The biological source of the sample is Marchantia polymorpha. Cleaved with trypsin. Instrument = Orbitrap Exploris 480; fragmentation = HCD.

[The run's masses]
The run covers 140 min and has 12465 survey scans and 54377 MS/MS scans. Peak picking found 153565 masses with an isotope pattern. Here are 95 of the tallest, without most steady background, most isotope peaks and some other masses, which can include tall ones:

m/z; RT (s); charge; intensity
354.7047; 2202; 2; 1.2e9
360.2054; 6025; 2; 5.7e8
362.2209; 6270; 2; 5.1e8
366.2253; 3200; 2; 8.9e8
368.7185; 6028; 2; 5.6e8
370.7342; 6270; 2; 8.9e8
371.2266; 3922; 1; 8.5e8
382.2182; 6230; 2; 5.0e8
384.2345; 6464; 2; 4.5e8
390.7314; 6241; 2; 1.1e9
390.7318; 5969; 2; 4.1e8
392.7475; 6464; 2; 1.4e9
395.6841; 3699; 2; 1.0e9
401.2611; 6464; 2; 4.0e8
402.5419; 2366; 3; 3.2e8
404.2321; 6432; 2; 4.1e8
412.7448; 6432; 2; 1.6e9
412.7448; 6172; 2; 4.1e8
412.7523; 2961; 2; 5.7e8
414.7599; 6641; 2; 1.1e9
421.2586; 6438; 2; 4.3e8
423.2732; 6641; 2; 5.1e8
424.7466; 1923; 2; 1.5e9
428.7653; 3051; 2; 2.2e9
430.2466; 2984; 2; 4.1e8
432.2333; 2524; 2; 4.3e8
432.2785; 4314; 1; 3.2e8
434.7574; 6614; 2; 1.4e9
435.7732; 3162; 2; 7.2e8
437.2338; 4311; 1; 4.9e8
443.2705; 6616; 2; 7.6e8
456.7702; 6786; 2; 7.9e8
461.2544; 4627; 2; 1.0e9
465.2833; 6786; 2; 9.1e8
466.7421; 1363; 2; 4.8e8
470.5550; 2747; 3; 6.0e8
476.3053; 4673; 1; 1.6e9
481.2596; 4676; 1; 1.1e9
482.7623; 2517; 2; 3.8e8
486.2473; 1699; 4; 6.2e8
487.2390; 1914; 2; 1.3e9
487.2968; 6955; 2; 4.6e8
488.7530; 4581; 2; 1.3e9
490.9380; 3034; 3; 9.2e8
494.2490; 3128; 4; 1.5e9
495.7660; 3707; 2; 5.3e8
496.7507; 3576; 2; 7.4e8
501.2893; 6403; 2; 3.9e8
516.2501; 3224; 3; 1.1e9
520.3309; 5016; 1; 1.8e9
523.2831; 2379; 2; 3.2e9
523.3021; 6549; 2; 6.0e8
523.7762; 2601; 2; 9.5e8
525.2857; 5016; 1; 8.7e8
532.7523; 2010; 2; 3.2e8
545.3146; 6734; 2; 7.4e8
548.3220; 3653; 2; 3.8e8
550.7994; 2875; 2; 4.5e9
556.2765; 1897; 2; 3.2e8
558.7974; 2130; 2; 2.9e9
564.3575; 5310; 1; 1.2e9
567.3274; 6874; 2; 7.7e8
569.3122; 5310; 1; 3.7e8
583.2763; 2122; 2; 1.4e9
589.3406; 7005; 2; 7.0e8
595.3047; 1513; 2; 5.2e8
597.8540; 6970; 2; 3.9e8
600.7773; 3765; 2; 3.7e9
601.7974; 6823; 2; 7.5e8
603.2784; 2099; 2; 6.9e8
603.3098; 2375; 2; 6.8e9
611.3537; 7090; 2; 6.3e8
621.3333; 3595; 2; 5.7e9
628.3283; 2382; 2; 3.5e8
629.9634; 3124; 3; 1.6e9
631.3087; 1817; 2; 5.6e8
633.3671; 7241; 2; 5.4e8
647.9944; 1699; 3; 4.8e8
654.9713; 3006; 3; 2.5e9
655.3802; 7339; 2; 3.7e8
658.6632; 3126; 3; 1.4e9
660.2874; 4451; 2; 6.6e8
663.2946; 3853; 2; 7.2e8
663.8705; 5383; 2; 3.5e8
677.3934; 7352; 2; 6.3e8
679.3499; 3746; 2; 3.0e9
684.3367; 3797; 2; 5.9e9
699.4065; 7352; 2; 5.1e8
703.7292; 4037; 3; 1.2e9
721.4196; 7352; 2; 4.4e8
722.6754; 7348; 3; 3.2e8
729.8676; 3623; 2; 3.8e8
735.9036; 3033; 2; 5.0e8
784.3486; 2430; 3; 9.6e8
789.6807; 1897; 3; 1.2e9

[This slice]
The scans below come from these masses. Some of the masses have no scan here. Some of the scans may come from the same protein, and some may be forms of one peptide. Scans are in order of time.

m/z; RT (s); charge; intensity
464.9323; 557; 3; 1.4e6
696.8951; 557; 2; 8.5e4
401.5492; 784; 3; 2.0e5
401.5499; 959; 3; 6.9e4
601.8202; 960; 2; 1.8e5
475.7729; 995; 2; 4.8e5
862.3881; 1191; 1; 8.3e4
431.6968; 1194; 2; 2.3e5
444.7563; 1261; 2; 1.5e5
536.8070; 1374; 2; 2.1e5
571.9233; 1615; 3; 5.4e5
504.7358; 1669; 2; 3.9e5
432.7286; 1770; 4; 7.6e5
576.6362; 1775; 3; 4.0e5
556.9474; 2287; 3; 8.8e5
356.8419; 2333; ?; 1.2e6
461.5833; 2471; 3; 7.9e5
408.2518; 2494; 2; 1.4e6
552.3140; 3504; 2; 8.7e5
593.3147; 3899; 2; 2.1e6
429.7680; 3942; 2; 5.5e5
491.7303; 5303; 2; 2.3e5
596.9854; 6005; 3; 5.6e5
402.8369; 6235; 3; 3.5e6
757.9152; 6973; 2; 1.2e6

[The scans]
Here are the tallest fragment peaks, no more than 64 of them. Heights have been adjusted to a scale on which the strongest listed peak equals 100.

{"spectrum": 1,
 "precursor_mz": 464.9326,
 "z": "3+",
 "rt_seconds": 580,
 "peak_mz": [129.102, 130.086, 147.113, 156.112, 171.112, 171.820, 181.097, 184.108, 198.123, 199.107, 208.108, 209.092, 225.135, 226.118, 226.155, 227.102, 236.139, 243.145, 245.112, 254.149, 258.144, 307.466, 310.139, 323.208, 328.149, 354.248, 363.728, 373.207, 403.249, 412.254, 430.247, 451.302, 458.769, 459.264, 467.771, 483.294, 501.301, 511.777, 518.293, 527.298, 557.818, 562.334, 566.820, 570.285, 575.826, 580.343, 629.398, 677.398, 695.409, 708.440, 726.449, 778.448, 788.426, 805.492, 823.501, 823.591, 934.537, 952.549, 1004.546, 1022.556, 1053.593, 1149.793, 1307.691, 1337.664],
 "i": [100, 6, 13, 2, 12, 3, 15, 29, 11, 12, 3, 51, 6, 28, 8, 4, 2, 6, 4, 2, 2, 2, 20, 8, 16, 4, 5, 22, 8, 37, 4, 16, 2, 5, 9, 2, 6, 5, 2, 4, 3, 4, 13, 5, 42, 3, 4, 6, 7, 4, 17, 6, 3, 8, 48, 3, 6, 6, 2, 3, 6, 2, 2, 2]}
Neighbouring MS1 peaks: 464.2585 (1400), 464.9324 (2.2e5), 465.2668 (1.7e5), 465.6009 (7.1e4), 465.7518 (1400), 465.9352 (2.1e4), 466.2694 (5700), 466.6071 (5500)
Peak annotations:
ion	m/z
y1-H2O	129.102
y1-NH3	130.086
y1	147.113
internal-PT-CO	171.112
internal-PT-H2O	181.097
internal-PT	199.107
internal-EP-H2O	209.092
b2-H2O	225.135
b2-NH3	226.118
internal-KP	226.155
internal-EP	227.102
b2	243.145
y2-H2O	258.144
internal-PTE-H2O	310.139
internal-PPK	323.208
internal-PTE	328.149
internal-PKK	354.248
y6++	363.728
y3	373.207
y7-H2O++	403.249
y7++	412.254
internal-PPKK	451.302
y8-H2O++	467.771
y4-H2O	483.294
y4	501.301
y9-H2O++	518.293
y9++	527.298
y10-H2O++	566.820
b5	570.285
y10++	575.826
internal-PKKPE	580.343
y5	629.398
internal-PPKKPE	677.398
y6-H2O	708.440
y6	726.449
y7-H2O	805.492
y7	823.501
y8-H2O	934.537
y8	952.549
y9	1053.593
Leading candidate: NKPTEPPKKPEK
Conf.: 99%
From: Small-subunit processome Utp21 domain-containing protein (Mp_3g13780, A0AAF6B0I2)

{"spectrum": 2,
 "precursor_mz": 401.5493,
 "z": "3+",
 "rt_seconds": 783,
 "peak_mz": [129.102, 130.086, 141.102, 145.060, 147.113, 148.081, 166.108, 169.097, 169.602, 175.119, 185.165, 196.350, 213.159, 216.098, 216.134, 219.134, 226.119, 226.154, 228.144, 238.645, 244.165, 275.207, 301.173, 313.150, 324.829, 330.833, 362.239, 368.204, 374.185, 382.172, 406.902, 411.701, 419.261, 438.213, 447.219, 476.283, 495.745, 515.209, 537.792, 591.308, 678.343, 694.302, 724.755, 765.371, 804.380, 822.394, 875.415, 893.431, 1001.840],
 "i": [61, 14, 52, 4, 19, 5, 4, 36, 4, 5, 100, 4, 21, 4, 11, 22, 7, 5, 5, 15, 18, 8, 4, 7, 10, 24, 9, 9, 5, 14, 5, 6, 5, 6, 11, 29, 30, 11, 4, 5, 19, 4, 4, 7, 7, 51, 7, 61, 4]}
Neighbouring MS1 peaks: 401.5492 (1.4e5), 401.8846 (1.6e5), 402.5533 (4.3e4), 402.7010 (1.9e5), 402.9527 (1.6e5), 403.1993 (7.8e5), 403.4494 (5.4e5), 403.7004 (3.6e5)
Peak annotations:
ion	m/z
y1-H2O	129.102
y1-NH3	130.086
internal-PA-CO	141.102
internal-GS	145.060
y1	147.113
internal-PA	169.097
a2	185.165
b2	213.159
internal-AGS	216.098
internal-SK	216.134
internal-PAG	226.119
y5++	238.645
y2	275.207
internal-PAGS	313.150
y11+++	330.833
y3	362.239
y8-H2O++	374.185
y9++	411.701
y4	419.261
y10-H2O++	438.213
y10++	447.219
y5	476.283
y11++	495.745
internal-PAGSSD	515.209
y6	591.308
y7	678.343
y8	765.371
y9-H2O	804.380
y9	822.394
y10-H2O	875.415
y10	893.431
Leading candidate: VIPAGSSDGGSKK
Conf.: 99%
From: Small ribosomal subunit protein uS17 N-terminal domain-containing protein (AXG93_4003s1220, A0A176W922)

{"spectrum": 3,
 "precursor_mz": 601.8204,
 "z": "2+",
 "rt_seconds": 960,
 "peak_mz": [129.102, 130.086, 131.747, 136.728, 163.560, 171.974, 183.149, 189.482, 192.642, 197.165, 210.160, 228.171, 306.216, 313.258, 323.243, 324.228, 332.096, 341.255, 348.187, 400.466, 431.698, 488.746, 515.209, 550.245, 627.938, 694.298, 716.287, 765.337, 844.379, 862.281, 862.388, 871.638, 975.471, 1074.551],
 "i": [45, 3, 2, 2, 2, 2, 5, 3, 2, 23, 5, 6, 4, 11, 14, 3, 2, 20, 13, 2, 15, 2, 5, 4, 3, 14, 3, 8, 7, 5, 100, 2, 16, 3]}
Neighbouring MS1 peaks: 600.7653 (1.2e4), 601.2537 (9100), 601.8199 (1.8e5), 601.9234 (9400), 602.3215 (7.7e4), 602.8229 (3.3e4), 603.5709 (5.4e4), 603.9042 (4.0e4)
Peak annotations:
ion	m/z
y1-H2O	129.102
y1-NH3	130.086
b2-H2O	210.160
b2	228.171
a3	313.258
b3-H2O	323.243
b3-NH3	324.228
b3	341.255
y4	348.187
y10++	431.698
internal-PAGSSD	515.209
y6	550.245
y8	694.298
y9	765.337
y10-H2O	844.379
y10	862.388
y11	975.471
y12	1074.551
Leading candidate: KVIPAGSSDGGSK
Conf.: 99%
From: Small ribosomal subunit protein uS17 N-terminal domain-containing protein (AXG93_4003s1220, A0A176W922)

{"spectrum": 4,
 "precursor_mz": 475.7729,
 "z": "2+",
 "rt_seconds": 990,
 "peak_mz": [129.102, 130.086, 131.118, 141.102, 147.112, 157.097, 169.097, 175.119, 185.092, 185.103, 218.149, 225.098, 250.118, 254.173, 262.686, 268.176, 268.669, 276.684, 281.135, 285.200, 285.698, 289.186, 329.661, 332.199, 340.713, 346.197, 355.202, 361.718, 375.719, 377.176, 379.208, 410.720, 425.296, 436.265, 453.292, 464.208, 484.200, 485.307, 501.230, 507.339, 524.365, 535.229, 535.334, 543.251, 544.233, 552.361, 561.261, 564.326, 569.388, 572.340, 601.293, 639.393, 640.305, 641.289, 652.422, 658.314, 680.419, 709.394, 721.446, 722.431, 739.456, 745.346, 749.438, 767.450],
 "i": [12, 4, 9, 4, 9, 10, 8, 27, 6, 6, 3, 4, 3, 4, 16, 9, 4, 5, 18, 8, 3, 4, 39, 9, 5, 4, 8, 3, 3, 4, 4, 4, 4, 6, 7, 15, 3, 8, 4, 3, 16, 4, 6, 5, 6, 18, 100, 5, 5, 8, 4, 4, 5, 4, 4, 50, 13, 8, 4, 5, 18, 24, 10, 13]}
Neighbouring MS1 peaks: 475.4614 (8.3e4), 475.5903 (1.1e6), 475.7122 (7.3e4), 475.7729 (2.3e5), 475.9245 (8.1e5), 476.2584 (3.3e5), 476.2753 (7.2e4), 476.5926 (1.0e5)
Peak annotations:
ion	m/z
y1-H2O	129.102
y1-NH3	130.086
y1	147.112
y2	218.149
y3	289.186
y7-H2O++	346.197
y7++	355.202
b3	379.208
y8-NH3++	410.720
y5	485.307
y6	572.340
y7	709.394
Leading candidate: LQHSPVAAK
Conf.: 90%
From: ATP synthase delta chain, chloroplastic (Mp_6g06680, A0AAF6BP87)
Likely also present: KRPAVQSPPSSDR, 3+, precursor 475.59. Ions: y1 175.119, b2 285.200, y3 377.176, b4 453.292, y4 464.208, b5 552.361, y5 561.261, y6 658.314, b6 680.419, y7 745.346, b7 767.450

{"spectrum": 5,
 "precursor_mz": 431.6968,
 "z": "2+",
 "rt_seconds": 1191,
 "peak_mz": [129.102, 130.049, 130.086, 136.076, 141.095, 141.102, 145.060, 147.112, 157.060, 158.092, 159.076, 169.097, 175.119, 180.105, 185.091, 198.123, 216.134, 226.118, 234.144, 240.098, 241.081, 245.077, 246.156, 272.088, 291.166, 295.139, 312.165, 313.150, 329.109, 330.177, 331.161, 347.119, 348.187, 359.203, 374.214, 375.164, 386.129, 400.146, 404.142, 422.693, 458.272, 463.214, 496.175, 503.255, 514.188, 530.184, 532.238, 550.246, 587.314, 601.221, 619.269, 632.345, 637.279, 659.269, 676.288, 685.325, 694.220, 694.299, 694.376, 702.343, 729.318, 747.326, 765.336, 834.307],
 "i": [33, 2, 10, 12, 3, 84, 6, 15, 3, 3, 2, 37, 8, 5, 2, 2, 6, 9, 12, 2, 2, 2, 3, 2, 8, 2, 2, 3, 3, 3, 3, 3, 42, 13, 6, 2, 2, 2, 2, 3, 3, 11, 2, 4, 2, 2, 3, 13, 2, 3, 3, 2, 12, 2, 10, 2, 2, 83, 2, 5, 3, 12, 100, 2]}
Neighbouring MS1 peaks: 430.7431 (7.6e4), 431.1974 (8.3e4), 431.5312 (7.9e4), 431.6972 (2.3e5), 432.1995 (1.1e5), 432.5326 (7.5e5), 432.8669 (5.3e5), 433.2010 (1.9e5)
Against scan 3, the neutral mass is about 340.25 Da lighter. Recurring here: that scan's y4, y6, y8 and y9.
Peak annotations:
ion	m/z
y1-H2O	129.102
y1-NH3	130.086
a2	141.102
internal-GS	145.060
y1	147.112
b2	169.097
a3	198.123
y2-H2O	216.134
b3	226.118
y2	234.144
y3	291.166
b4-H2O	295.139
b4	313.150
y4-H2O	330.177
y4-NH3	331.161
internal-GSSD	347.119
y4	348.187
prec-H2O++	422.693
y5	463.214
y6-H2O	532.238
y6	550.246
y7-H2O	619.269
y7	637.279
y8-H2O	676.288
y8	694.299
y9-H2O	747.326
y9	765.336
Leading candidate: PAGSSDGGSK
Conf.: 99%
From: Small ribosomal subunit protein uS17 N-terminal domain-containing protein (AXG93_4003s1220, A0A176W922)

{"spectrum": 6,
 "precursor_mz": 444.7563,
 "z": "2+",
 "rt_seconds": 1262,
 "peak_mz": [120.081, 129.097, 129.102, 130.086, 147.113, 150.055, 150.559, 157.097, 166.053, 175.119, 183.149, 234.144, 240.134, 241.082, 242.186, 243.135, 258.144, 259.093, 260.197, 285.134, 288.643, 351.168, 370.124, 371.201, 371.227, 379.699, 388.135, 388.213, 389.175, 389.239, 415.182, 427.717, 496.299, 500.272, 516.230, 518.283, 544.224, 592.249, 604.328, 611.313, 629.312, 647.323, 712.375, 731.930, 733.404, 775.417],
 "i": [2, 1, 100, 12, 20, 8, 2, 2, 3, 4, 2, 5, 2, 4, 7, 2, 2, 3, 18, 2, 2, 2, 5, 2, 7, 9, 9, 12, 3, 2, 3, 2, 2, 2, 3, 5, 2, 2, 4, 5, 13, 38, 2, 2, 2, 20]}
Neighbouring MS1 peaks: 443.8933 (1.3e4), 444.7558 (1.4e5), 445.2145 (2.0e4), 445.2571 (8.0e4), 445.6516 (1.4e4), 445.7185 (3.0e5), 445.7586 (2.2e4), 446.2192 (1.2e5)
Peak annotations:
ion	m/z
y1-H2O	129.102
y1-NH3	130.086
y1	147.113
internal-KE-H2O	240.134
internal-EE-H2O	241.082
b2	242.186
internal-EL	243.135
internal-KE	258.144
internal-EE	259.093
y2	260.197
internal-EEE-H2O	370.124
b3	371.227
y6-NH3++	379.699
internal-EEE	388.135
y6++	388.213
y3	389.239
b4	500.272
internal-KEEE	516.230
y4	518.283
b5	629.312
y5	647.323
y6	775.417
Leading candidate: LKEEELK
Conf.: 95%
From: Small-subunit processome Utp21 domain-containing protein (Mp_3g13780, A0AAF6B0I2)

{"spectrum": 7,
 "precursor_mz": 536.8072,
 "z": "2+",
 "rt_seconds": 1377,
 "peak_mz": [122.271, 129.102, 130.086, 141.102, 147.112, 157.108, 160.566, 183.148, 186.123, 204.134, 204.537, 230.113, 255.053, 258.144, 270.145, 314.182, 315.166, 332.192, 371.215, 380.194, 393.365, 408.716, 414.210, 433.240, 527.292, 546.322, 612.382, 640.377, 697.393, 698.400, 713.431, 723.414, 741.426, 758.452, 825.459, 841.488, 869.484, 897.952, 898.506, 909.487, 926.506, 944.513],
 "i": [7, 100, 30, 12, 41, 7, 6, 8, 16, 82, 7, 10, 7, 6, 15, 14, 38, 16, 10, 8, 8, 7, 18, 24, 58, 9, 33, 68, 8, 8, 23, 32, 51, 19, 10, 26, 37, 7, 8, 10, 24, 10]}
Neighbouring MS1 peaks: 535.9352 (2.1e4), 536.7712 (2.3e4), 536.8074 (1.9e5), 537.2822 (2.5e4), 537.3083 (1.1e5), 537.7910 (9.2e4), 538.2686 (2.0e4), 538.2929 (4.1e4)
Peak annotations:
ion	m/z
y1-H2O	129.102
y1-NH3	130.086
y1	147.112
y2-H2O	186.123
y2	204.134
internal-TQ	230.113
y3-H2O	314.182
y3-NH3	315.166
y3	332.192
b6++	371.215
b3	414.210
y4	433.240
b4	527.292
y5	546.322
a5	612.382
b5	640.377
a6	713.431
b6-H2O	723.414
b6	741.426
a7	841.488
b7	869.484
y8-H2O	898.506
b8	926.506
Leading candidate: RQELITQGK
Conf.: 99%
From: serine--tRNA ligase (AXG93_4620s1380, A0A176VWY7)

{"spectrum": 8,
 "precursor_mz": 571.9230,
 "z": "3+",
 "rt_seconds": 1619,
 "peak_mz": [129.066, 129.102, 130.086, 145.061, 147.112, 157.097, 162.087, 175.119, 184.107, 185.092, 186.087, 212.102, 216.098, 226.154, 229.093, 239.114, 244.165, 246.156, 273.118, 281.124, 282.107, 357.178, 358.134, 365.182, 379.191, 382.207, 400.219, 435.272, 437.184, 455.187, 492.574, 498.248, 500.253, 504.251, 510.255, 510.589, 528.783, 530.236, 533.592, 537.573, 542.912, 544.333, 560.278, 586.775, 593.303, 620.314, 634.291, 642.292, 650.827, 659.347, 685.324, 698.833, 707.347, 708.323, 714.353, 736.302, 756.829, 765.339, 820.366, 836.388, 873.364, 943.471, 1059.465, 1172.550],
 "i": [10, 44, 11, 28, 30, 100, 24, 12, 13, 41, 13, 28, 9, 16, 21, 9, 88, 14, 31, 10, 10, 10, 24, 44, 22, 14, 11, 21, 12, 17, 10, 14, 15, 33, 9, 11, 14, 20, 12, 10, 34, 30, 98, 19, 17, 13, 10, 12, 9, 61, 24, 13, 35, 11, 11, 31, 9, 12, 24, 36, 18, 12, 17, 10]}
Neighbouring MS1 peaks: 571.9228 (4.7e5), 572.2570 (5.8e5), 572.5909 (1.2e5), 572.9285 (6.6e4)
Peak annotations:
ion	m/z
y1-H2O	129.102
y1-NH3	130.086
y1	147.112
a2	157.097
b2	185.092
y2-H2O	226.154
y2	244.165
b3-H2O	281.124
b3-NH3	282.107
internal-NEL	357.178
internal-NNE	358.134
y4-H3PO4	400.219
y7++	437.184
internal-PNNE	455.187
y9++	530.236
y14+++	542.912
y10++	586.775
y11-H2O++	642.292
y12++	708.323
y6	736.302
y13-NH3++	756.829
y13++	765.339
y7	873.364
y9	1059.465
y10	1172.550
Leading candidate: SPNNELSVHTHSS(+79.97)PK
Conf.: 70%
Competing matches: SPNNELSVHTHS(+79.97)SPK - 25%
These differ only in where the modification sits.
From: DUF632 domain-containing protein (Mp_1g05030, A0AAF6ALM6)

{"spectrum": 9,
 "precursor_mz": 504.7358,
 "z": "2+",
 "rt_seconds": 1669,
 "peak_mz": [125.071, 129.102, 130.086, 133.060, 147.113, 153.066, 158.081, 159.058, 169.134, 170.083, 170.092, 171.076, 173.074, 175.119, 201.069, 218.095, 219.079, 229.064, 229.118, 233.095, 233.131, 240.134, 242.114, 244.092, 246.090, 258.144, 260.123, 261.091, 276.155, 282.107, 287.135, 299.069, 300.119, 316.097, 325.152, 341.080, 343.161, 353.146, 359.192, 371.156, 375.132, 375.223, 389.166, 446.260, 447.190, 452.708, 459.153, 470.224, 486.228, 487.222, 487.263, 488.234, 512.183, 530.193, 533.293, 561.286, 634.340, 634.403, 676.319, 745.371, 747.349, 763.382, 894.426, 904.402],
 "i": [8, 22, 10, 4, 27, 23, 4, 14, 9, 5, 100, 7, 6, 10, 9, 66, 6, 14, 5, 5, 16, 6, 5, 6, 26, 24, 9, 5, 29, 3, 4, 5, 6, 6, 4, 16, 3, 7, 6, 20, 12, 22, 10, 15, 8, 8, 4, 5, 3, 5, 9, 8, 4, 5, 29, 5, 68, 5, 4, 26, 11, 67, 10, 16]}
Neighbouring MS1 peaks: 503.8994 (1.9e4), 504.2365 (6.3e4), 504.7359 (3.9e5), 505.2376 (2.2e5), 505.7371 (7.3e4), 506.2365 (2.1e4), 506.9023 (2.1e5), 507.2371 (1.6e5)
Peak annotations:
ion	m/z
y1-H2O	129.102
y1-NH3	130.086
y1	147.113
a2	218.095
b2-NH3	229.064
internal-VE	229.118
internal-ME-CO	233.095
internal-TSA-H2O	242.114
b2	246.090
y2-H2O	258.144
internal-TSA	260.123
internal-ME	261.091
y2	276.155
internal-TSAV	359.192
b3	375.132
y3	375.223
internal-ETSA	389.166
y4	446.260
b4-NH3	459.153
y5	533.293
y6	634.340
y7-H2O	745.371
y7	763.382
y8	894.426
Leading candidate: NMETSAVEK
Conf.: 99%
From: DUF632 domain-containing protein (Mp_1g05030, A0AAF6ALM6)

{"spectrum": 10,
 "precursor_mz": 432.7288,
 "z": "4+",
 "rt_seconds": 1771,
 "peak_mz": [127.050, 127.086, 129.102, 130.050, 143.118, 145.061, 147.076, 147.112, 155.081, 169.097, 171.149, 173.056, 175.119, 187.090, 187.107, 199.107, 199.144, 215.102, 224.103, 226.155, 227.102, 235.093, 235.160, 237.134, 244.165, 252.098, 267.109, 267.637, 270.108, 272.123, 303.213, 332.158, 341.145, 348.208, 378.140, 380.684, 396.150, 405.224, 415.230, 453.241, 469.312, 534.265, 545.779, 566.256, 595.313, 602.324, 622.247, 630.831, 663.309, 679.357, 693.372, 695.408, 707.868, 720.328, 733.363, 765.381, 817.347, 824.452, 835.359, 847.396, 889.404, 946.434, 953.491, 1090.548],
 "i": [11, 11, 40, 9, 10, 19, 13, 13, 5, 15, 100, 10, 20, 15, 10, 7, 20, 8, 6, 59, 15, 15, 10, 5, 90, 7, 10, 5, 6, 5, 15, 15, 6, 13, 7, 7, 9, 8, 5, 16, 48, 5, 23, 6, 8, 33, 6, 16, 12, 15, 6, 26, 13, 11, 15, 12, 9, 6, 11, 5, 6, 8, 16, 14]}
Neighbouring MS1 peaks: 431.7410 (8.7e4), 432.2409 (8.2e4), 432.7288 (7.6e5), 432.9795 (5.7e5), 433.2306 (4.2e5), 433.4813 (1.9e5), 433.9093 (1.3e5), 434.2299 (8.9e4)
Peak annotations:
ion	m/z
internal-GP-CO	127.086
y1-H2O	129.102
internal-DG-CO	145.061
y1	147.112
internal-GP	155.081
internal-PA	169.097
a2	171.149
internal-DG	173.056
internal-VD-CO	187.107
internal-EP-CO	199.107
b2	199.144
internal-VD	215.102
y2-H2O	226.155
internal-EP	227.102
y4++	235.160
internal-VH	237.134
y2	244.165
internal-HE	267.109
internal-DGP	270.108
internal-VDG	272.123
internal-DGPA	341.145
y6++	348.208
internal-HEE-H2O	378.140
internal-HEE	396.150
internal-PAVH	405.224
y12+++	453.241
y4	469.312
internal-PAVHE	534.265
y9++	545.779
y10++	595.313
y11++	630.831
internal-PAVHEE	663.309
y12++	679.357
y6	695.408
y13++	707.868
y14++	765.381
y7	824.452
y8	953.491
y9	1090.548
Leading candidate: VVDGPAVHEEPEPKPK
Conf.: 99%
From: HECT-type E3 ubiquitin transferase (AXG93_3857s1340, A0A176W5Q2)

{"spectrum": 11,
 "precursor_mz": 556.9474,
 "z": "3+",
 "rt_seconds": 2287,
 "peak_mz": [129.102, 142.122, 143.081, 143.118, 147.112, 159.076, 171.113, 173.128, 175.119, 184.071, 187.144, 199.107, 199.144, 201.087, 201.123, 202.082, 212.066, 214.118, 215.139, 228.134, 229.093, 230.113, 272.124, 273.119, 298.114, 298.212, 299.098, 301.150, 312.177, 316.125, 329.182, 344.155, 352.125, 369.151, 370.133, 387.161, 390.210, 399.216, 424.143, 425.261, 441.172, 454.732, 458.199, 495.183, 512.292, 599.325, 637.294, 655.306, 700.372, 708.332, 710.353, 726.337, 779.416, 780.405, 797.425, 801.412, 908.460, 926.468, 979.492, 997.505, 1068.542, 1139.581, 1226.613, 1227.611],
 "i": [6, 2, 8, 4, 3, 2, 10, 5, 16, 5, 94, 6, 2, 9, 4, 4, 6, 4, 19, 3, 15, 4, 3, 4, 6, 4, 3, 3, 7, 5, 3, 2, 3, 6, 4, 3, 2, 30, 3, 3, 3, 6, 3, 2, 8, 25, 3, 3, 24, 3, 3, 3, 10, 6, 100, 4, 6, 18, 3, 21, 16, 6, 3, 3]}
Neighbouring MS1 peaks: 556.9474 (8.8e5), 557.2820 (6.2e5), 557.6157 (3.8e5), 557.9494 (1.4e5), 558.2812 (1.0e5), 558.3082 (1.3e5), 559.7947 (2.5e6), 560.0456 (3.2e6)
Peak annotations:
ion	m/z
internal-AA	143.081
internal-SA	159.076
internal-PT-CO	171.113
internal-SL-CO	173.128
y1	175.119
internal-NS-H2O	184.071
a2	187.144
internal-PT	199.107
internal-AE	201.087
internal-SL	201.123
internal-NS	202.082
internal-AAA	214.118
b2	215.139
internal-LN	228.134
internal-NN	229.093
internal-SAA	230.113
internal-AAE	272.124
internal-NSA	273.119
internal-NNS-H2O	298.114
internal-SAAA	301.150
y2	312.177
internal-NNS	316.125
b3	329.182
internal-NSAA	344.155
internal-NNSA	387.161
y7-H2O++	390.210
y7++	399.216
y3	425.261
y8-H2O++	454.732
y4	512.292
y5	599.325
b7-NH3	655.306
y6	700.372
b8-NH3	726.337
y7-H2O	779.416
y7-NH3	780.405
y7	797.425
y8-H2O	908.460
y8	926.468
y9-H2O	979.492
y9	997.505
y10	1068.542
y11	1139.581
y12	1226.613
y12 isotope	1227.611
Leading candidate: TLNNSAAAEPTSSLHR
Conf.: 99%
From: DUF632 domain-containing protein (Mp_1g05030, A0AAF6ALM6)

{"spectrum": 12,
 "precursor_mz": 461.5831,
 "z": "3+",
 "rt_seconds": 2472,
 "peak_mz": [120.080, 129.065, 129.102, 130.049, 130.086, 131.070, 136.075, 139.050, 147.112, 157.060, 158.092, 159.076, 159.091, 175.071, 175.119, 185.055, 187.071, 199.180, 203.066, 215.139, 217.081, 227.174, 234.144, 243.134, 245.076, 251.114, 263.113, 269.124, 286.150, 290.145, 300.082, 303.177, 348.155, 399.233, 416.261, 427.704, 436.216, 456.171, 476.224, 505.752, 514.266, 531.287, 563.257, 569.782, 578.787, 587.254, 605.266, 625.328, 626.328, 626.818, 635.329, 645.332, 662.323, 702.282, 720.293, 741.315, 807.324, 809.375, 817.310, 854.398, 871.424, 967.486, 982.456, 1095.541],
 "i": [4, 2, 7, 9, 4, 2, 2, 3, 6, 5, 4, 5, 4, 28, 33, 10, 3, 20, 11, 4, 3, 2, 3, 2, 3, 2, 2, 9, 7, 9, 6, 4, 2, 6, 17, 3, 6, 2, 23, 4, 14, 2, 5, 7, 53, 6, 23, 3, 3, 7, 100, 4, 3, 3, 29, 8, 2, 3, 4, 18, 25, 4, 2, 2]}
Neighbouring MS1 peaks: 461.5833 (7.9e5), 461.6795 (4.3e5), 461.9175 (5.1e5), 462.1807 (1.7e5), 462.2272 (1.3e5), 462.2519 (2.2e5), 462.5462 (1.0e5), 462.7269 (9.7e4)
Peak annotations:
ion	m/z
y1-NH3	158.092
y1	175.119
a2	199.180
internal-LE-CO	215.139
b2	227.174
internal-LE	243.134
y2-NH3	286.150
y2	303.177
y3-NH3	399.233
y3	416.261
y7-NH3++	427.704
y7++	436.216
internal-PEND	456.171
y8-NH3++	505.752
y8++	514.266
y4	531.287
y9-H2O++	569.782
y9++	578.787
y10-H2O++	626.328
y10-NH3++	626.818
y10++	635.329
y5	645.332
y7-NH3	854.398
y7	871.424
b8	967.486
Leading candidate: ILERPENDLQR
Conf.: 99%
From: non-specific serine/threonine protein kinase (AXG93_3818s1130, A0A176VJK3)

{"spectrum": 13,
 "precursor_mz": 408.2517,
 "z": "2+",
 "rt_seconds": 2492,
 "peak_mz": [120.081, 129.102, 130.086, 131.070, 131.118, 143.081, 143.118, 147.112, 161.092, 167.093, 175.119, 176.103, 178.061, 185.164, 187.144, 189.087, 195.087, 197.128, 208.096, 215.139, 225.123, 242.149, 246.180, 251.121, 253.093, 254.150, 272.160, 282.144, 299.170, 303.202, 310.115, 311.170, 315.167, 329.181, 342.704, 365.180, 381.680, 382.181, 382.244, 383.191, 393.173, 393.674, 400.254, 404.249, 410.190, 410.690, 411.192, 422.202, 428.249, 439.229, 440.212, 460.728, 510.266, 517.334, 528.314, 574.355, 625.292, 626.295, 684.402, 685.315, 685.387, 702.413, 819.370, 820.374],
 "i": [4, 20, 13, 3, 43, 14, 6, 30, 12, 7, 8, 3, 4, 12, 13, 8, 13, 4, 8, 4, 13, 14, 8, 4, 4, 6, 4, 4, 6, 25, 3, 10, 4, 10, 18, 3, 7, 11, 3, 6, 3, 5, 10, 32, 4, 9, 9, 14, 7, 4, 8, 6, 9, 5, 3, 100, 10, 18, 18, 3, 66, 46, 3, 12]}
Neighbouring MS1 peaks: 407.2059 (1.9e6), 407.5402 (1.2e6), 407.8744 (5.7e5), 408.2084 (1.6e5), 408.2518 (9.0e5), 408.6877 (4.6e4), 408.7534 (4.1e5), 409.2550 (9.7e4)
Peak annotations:
ion	m/z
y1-H2O	129.102
y1-NH3	130.086
y1	147.112
internal-LT-CO	187.144
internal-LT-H2O	197.128
internal-LT	215.139
b2-NH3	225.123
b2	242.149
y2	246.180
internal-GLT-H2O	254.150
internal-GLT	272.160
b3-NH3	282.144
b3	299.170
y3	303.202
internal-GLTG	329.181
y7-H2O++	342.704
y4	404.249
y5	517.334
y6	574.355
y7-H2O	684.402
y7-NH3	685.387
y7	702.413
Leading candidate: IQGLTGVK
Conf.: 99%
From: ATP synthase delta chain, chloroplastic (Mp_6g06680, A0AAF6BP87)

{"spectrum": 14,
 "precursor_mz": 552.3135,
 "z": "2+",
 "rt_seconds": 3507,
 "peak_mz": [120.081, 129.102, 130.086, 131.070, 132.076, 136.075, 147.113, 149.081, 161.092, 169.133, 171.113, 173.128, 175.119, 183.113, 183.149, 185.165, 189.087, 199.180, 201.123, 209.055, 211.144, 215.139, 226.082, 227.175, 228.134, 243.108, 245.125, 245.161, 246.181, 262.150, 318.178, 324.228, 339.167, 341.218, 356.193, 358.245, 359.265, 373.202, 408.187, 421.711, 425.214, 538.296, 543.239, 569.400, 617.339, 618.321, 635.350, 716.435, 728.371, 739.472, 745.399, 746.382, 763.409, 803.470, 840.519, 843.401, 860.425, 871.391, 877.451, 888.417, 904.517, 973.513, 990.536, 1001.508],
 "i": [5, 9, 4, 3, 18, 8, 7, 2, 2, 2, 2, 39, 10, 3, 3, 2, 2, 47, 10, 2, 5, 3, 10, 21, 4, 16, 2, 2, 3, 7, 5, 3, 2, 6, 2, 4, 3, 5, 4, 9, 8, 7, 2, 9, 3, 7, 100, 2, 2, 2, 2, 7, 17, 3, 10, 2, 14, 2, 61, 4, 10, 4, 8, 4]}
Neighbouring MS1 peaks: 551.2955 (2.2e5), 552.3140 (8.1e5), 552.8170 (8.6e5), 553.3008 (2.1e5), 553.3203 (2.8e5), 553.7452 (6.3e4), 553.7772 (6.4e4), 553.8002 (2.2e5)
Peak annotations:
ion	m/z
Imm-Y	136.075
y1	175.119
internal-PL-CO	183.149
a2	199.180
internal-PL	211.144
b2	227.175
internal-LN	228.134
internal-NQ	243.108
y2-NH3	245.125
y2	262.150
y5++	318.178
b3	341.218
internal-LNQ	356.193
y6-H2O++	373.202
y3-NH3	408.187
y3	425.214
y4	538.296
y5-H2O	617.339
y5-NH3	618.321
y5	635.350
y6-H2O	745.399
y6-NH3	746.382
y6	763.409
y7-NH3	860.425
y7	877.451
y8-NH3	973.513
y8	990.536
Leading candidate: LLNQPLYSR
Conf.: 99%
From: HECT-type E3 ubiquitin transferase (AXG93_3857s1340, A0A176W5Q2)

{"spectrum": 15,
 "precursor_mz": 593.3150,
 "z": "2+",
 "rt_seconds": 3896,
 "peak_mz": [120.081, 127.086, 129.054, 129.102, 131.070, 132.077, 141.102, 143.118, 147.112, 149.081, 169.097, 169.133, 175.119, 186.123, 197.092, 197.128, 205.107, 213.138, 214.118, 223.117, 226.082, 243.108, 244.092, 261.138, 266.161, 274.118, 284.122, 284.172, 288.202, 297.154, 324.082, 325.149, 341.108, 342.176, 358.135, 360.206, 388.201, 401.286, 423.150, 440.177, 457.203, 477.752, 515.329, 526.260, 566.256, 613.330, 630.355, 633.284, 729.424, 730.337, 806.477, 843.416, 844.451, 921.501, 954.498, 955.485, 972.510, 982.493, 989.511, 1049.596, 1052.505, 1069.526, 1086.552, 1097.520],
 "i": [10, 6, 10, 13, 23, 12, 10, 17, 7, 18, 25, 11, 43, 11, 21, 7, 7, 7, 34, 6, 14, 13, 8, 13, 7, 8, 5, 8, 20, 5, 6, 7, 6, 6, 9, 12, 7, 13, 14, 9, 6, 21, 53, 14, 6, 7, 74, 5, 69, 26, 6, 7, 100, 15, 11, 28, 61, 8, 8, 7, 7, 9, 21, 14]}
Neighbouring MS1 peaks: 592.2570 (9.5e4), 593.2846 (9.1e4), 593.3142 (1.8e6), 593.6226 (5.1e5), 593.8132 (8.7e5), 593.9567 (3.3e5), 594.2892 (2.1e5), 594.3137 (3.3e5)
Peak annotations:
ion	m/z
y1	175.119
a2	186.123
b2-NH3	197.092
b2	214.118
internal-NQ	243.108
internal-QD	244.092
y2	288.202
b3-NH3	325.149
b3	342.176
internal-NQD	358.135
y3	401.286
b4-NH3	440.177
b4	457.203
y8-H2O++	477.752
y4	515.329
y5-NH3	613.330
y5	630.355
y6	729.424
y7	844.451
y8-H2O	954.498
y8-NH3	955.485
y8	972.510
y9-NH3	1069.526
y9	1086.552
Leading candidate: VNQDVDNLLR
Conf.: 99%
From: ATP synthase delta chain, chloroplastic (Mp_6g06680, A0AAF6BP87)

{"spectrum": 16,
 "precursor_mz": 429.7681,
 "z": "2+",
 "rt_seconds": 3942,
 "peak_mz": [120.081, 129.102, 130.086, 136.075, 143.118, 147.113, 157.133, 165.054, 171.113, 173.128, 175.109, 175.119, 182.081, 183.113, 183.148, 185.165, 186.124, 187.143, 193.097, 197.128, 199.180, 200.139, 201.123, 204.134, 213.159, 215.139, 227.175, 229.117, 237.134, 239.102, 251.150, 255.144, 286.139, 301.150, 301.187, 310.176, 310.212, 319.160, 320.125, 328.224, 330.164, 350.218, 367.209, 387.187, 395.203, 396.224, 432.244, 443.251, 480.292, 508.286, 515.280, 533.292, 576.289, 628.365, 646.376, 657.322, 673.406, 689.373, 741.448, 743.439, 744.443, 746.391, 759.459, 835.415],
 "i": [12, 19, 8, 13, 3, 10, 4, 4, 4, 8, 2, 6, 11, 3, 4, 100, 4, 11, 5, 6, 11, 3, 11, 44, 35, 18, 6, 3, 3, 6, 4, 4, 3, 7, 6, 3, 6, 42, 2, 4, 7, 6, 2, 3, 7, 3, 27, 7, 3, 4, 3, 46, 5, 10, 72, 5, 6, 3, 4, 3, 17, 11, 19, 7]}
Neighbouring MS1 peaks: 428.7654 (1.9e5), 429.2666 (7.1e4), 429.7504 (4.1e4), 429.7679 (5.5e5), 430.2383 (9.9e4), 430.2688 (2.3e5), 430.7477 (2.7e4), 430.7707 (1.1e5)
Peak annotations:
ion	m/z
y1-H2O	129.102
y1-NH3	130.086
y1	147.113
a2	185.165
y2-H2O	186.124
internal-LT-CO	187.143
internal-LT-H2O	197.128
internal-LL-CO	199.180
internal-LD-CO	201.123
y2	204.134
b2	213.159
internal-LT	215.139
internal-LL	227.175
internal-LD	229.117
internal-LDG	286.139
y3-H2O	301.150
internal-LLT-H2O	310.212
y3	319.160
internal-LLT	328.224
internal-TLD	330.164
internal-TLDG	387.187
y4	432.244
internal-LTLD	443.251
y5-H2O	515.280
y5	533.292
y6-H2O	628.365
y6	646.376
y7-H2O	741.448
y7	759.459
Leading candidate: VLLTLDGK
Conf.: 99%
From: CN hydrolase domain-containing protein (AXG93_4461s1350, A0A176WS86)

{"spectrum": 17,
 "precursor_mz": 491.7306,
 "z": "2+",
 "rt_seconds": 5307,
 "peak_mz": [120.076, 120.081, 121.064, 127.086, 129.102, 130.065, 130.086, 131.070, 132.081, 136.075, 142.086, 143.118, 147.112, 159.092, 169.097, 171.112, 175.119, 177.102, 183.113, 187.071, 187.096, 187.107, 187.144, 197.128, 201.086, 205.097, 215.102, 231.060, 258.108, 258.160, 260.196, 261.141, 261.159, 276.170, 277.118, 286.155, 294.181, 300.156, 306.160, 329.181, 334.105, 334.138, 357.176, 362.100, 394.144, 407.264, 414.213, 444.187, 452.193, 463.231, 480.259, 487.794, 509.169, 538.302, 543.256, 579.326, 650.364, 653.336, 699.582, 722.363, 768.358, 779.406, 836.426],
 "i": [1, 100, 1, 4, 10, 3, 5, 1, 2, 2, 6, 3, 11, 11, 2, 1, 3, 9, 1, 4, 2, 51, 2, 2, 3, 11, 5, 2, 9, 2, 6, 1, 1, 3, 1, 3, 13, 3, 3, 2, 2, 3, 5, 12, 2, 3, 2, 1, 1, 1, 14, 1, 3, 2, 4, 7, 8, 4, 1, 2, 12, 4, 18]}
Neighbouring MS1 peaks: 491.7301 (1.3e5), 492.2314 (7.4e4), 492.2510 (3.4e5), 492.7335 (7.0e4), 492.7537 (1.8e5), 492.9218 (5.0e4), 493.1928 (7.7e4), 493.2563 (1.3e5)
Peak annotations:
ion	m/z
Imm-F	120.081
y1-H2O	129.102
y1-NH3	130.086
y1	147.112
a2	187.107
b2	215.102
internal-DD	231.060
y2	260.196
y4-NH3++	261.141
internal-FL	261.159
internal-DDM	362.100
internal-DMF	394.144
y3	407.264
internal-DDMF	509.169
y4	538.302
y5	653.336
y6	768.358
Leading candidate: DVDDMFLK
Conf.: 95%
From: DUF632 domain-containing protein (Mp_1g05030, A0AAF6ALM6)
Likely also present: FGEAVWFK, 2+, precursor 492.25. Ions: b2 205.097, y2 294.181, b3 334.138, y3 480.259, y4 579.326, y5 650.364, y6 779.406, y7 836.426

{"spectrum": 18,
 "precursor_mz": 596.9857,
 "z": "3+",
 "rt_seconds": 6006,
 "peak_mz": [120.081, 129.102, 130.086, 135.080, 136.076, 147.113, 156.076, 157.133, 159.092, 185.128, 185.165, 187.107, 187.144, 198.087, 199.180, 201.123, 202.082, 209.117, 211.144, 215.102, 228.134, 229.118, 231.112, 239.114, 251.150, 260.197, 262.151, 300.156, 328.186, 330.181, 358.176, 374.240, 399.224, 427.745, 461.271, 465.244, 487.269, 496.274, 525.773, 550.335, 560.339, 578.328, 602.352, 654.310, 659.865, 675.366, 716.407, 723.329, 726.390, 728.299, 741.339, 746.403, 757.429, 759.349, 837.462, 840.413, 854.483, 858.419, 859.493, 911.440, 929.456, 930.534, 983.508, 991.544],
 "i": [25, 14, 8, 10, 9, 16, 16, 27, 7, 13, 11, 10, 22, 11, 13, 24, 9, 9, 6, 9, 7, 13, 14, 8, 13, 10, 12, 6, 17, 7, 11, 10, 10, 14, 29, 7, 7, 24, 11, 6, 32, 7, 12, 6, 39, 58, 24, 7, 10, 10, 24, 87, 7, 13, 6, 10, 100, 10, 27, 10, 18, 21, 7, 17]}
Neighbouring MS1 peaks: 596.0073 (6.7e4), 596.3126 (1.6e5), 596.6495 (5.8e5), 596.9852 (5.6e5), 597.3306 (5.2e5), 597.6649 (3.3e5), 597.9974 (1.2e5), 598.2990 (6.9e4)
Peak annotations:
ion	m/z
a2	129.102
y1-NH3	130.086
y1	147.113
y2	260.197
internal-GLE	300.156
y3	374.240
b4	399.224
y4	461.271
y5	560.339
b7-H2O	654.310
y6	675.366
b8-H2O	741.339
y7	746.403
b8	759.349
b9-H2O	840.413
b9	858.419
y8	859.493
b10-H2O	911.440
b10	929.456
Leading candidate: VGLEN(+0.98)GTSVAIADVSNLK via the M+1 peak
Conf.: 90%
From: Small-subunit processome Utp21 domain-containing protein (Mp_3g13780, A0AAF6B0I2)

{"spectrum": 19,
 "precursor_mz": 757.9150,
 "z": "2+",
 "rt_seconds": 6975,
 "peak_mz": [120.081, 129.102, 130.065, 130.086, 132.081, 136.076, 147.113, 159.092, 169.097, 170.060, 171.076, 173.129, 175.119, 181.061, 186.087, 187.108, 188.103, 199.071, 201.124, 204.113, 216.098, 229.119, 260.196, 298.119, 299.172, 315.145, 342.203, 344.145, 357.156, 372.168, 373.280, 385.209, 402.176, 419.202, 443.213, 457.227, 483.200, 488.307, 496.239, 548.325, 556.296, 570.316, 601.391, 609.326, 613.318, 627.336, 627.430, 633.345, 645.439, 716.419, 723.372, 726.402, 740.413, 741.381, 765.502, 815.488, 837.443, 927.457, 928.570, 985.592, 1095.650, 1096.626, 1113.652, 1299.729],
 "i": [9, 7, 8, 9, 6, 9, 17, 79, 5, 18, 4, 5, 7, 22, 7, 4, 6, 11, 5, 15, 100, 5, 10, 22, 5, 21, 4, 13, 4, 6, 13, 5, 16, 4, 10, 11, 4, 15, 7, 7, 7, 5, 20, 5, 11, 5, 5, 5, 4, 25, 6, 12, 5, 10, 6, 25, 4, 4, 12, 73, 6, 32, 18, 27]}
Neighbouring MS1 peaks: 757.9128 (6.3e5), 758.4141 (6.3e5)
Peak annotations:
ion	m/z
y1-H2O	129.102
y1-NH3	130.086
y1	147.113
Imm-W	159.092
internal-QG	186.087
a2	188.103
b2-NH3	199.071
internal-DL-CO	201.124
b2	216.098
internal-DL	229.119
y2	260.196
internal-QGL	299.172
internal-QW	315.145
internal-LDL	342.203
internal-DLD	344.145
internal-WQG	372.168
y3	373.280
internal-GLVD	385.209
b3	402.176
internal-VDLD	443.213
internal-DLDL	457.227
y4	488.307
y10-H2O++	548.325
y5	601.391
y6	716.419
y7	815.488
y8	928.570
y9	985.592
y10-NH3	1096.626
y10	1113.652
y11	1299.729
Leading candidate: SQWQGLVDLDLIK
Conf.: 99%
From: Small-subunit processome Utp21 domain-containing protein (Mp_3g13780, A0AAF6B0I2)

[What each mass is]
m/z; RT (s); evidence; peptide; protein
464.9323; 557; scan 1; NKPTEPPKKPEK; Small-subunit processome Utp21 domain-containing protein (A0AAF6B0I2)
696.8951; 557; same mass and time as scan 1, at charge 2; NKPTEPPKKPEK; Small-subunit processome Utp21 domain-containing protein (A0AAF6B0I2)
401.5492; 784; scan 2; VIPAGSSDGGSKK; Small ribosomal subunit protein uS17 N-terminal domain-containing protein (A0A176W922)
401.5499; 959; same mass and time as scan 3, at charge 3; KVIPAGSSDGGSK; Small ribosomal subunit protein uS17 N-terminal domain-containing protein (A0A176W922)
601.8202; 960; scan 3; KVIPAGSSDGGSK; Small ribosomal subunit protein uS17 N-terminal domain-containing protein (A0A176W922)
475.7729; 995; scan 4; LQHSPVAAK; ATP synthase delta chain, chloroplastic (A0AAF6BP87)
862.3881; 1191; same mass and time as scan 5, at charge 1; PAGSSDGGSK; Small ribosomal subunit protein uS17 N-terminal domain-containing protein (A0A176W922)
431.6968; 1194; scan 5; PAGSSDGGSK; Small ribosomal subunit protein uS17 N-terminal domain-containing protein (A0A176W922)
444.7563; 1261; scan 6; LKEEELK; Small-subunit processome Utp21 domain-containing protein (A0AAF6B0I2)
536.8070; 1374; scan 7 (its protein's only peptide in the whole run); RQELITQGK; serine--tRNA ligase (A0A176VWY7) (rests on one peptide)
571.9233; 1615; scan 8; SPNNELSVHTHSS(+79.97)PK (site uncertain); DUF632 domain-containing protein (A0AAF6ALM6)
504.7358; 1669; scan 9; NMETSAVEK; DUF632 domain-containing protein (A0AAF6ALM6)
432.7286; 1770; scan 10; VVDGPAVHEEPEPKPK; HECT-type E3 ubiquitin transferase (A0A176W5Q2)
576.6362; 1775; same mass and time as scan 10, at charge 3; VVDGPAVHEEPEPKPK; HECT-type E3 ubiquitin transferase (A0A176W5Q2)
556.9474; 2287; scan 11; TLNNSAAAEPTSSLHR; DUF632 domain-containing protein (A0AAF6ALM6)
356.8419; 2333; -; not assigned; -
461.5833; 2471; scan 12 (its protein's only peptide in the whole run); ILERPENDLQR; non-specific serine/threonine protein kinase (A0A176VJK3) (rests on one peptide)
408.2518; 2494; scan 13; IQGLTGVK; ATP synthase delta chain, chloroplastic (A0AAF6BP87)
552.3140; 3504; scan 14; LLNQPLYSR; HECT-type E3 ubiquitin transferase (A0A176W5Q2)
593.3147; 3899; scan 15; VNQDVDNLLR; ATP synthase delta chain, chloroplastic (A0AAF6BP87)
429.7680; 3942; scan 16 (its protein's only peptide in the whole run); VLLTLDGK; CN hydrolase domain-containing protein (A0A176WS86) (rests on one peptide)
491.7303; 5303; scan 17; DVDDMFLK; DUF632 domain-containing protein (A0AAF6ALM6)
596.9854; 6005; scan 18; VGLEN(+0.98)GTSVAIADVSNLK via the M+1 peak; Small-subunit processome Utp21 domain-containing protein (A0AAF6B0I2)
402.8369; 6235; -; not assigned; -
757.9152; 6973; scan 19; SQWQGLVDLDLIK; Small-subunit processome Utp21 domain-containing protein (A0AAF6B0I2)

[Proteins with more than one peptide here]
- Scans 1, 6, 18 and 19: 4 peptides of Small-subunit processome Utp21 domain-containing protein (Mp_3g13780, A0AAF6B0I2). These scans cover residues 368-374, 662-679, 709-721 and 724-735 of its 919 residues.
- Scans 2, 3 and 5: 3 peptides of Small ribosomal subunit protein uS17 N-terminal domain-containing protein (AXG93_4003s1220, A0A176W922). These scans cover residues 142-155 of its 160 residues.
- Scans 4, 13 and 15: 3 peptides of ATP synthase delta chain, chloroplastic (Mp_6g06680, A0AAF6BP87). These scans cover residues 136-144, 170-179 and 273-280 of its 358 residues.
- Scans 8, 9, 11 and 17: 4 peptides of DUF632 domain-containing protein (Mp_1g05030, A0AAF6ALM6). These scans cover residues 280-303, 313-320 and 515-530 of its 759 residues.
- Scans 10 and 14: 2 peptides of HECT-type E3 ubiquitin transferase (AXG93_3857s1340, A0A176W5Q2). These scans cover residues 3157-3172 and 3183-3191 of its 3980 residues.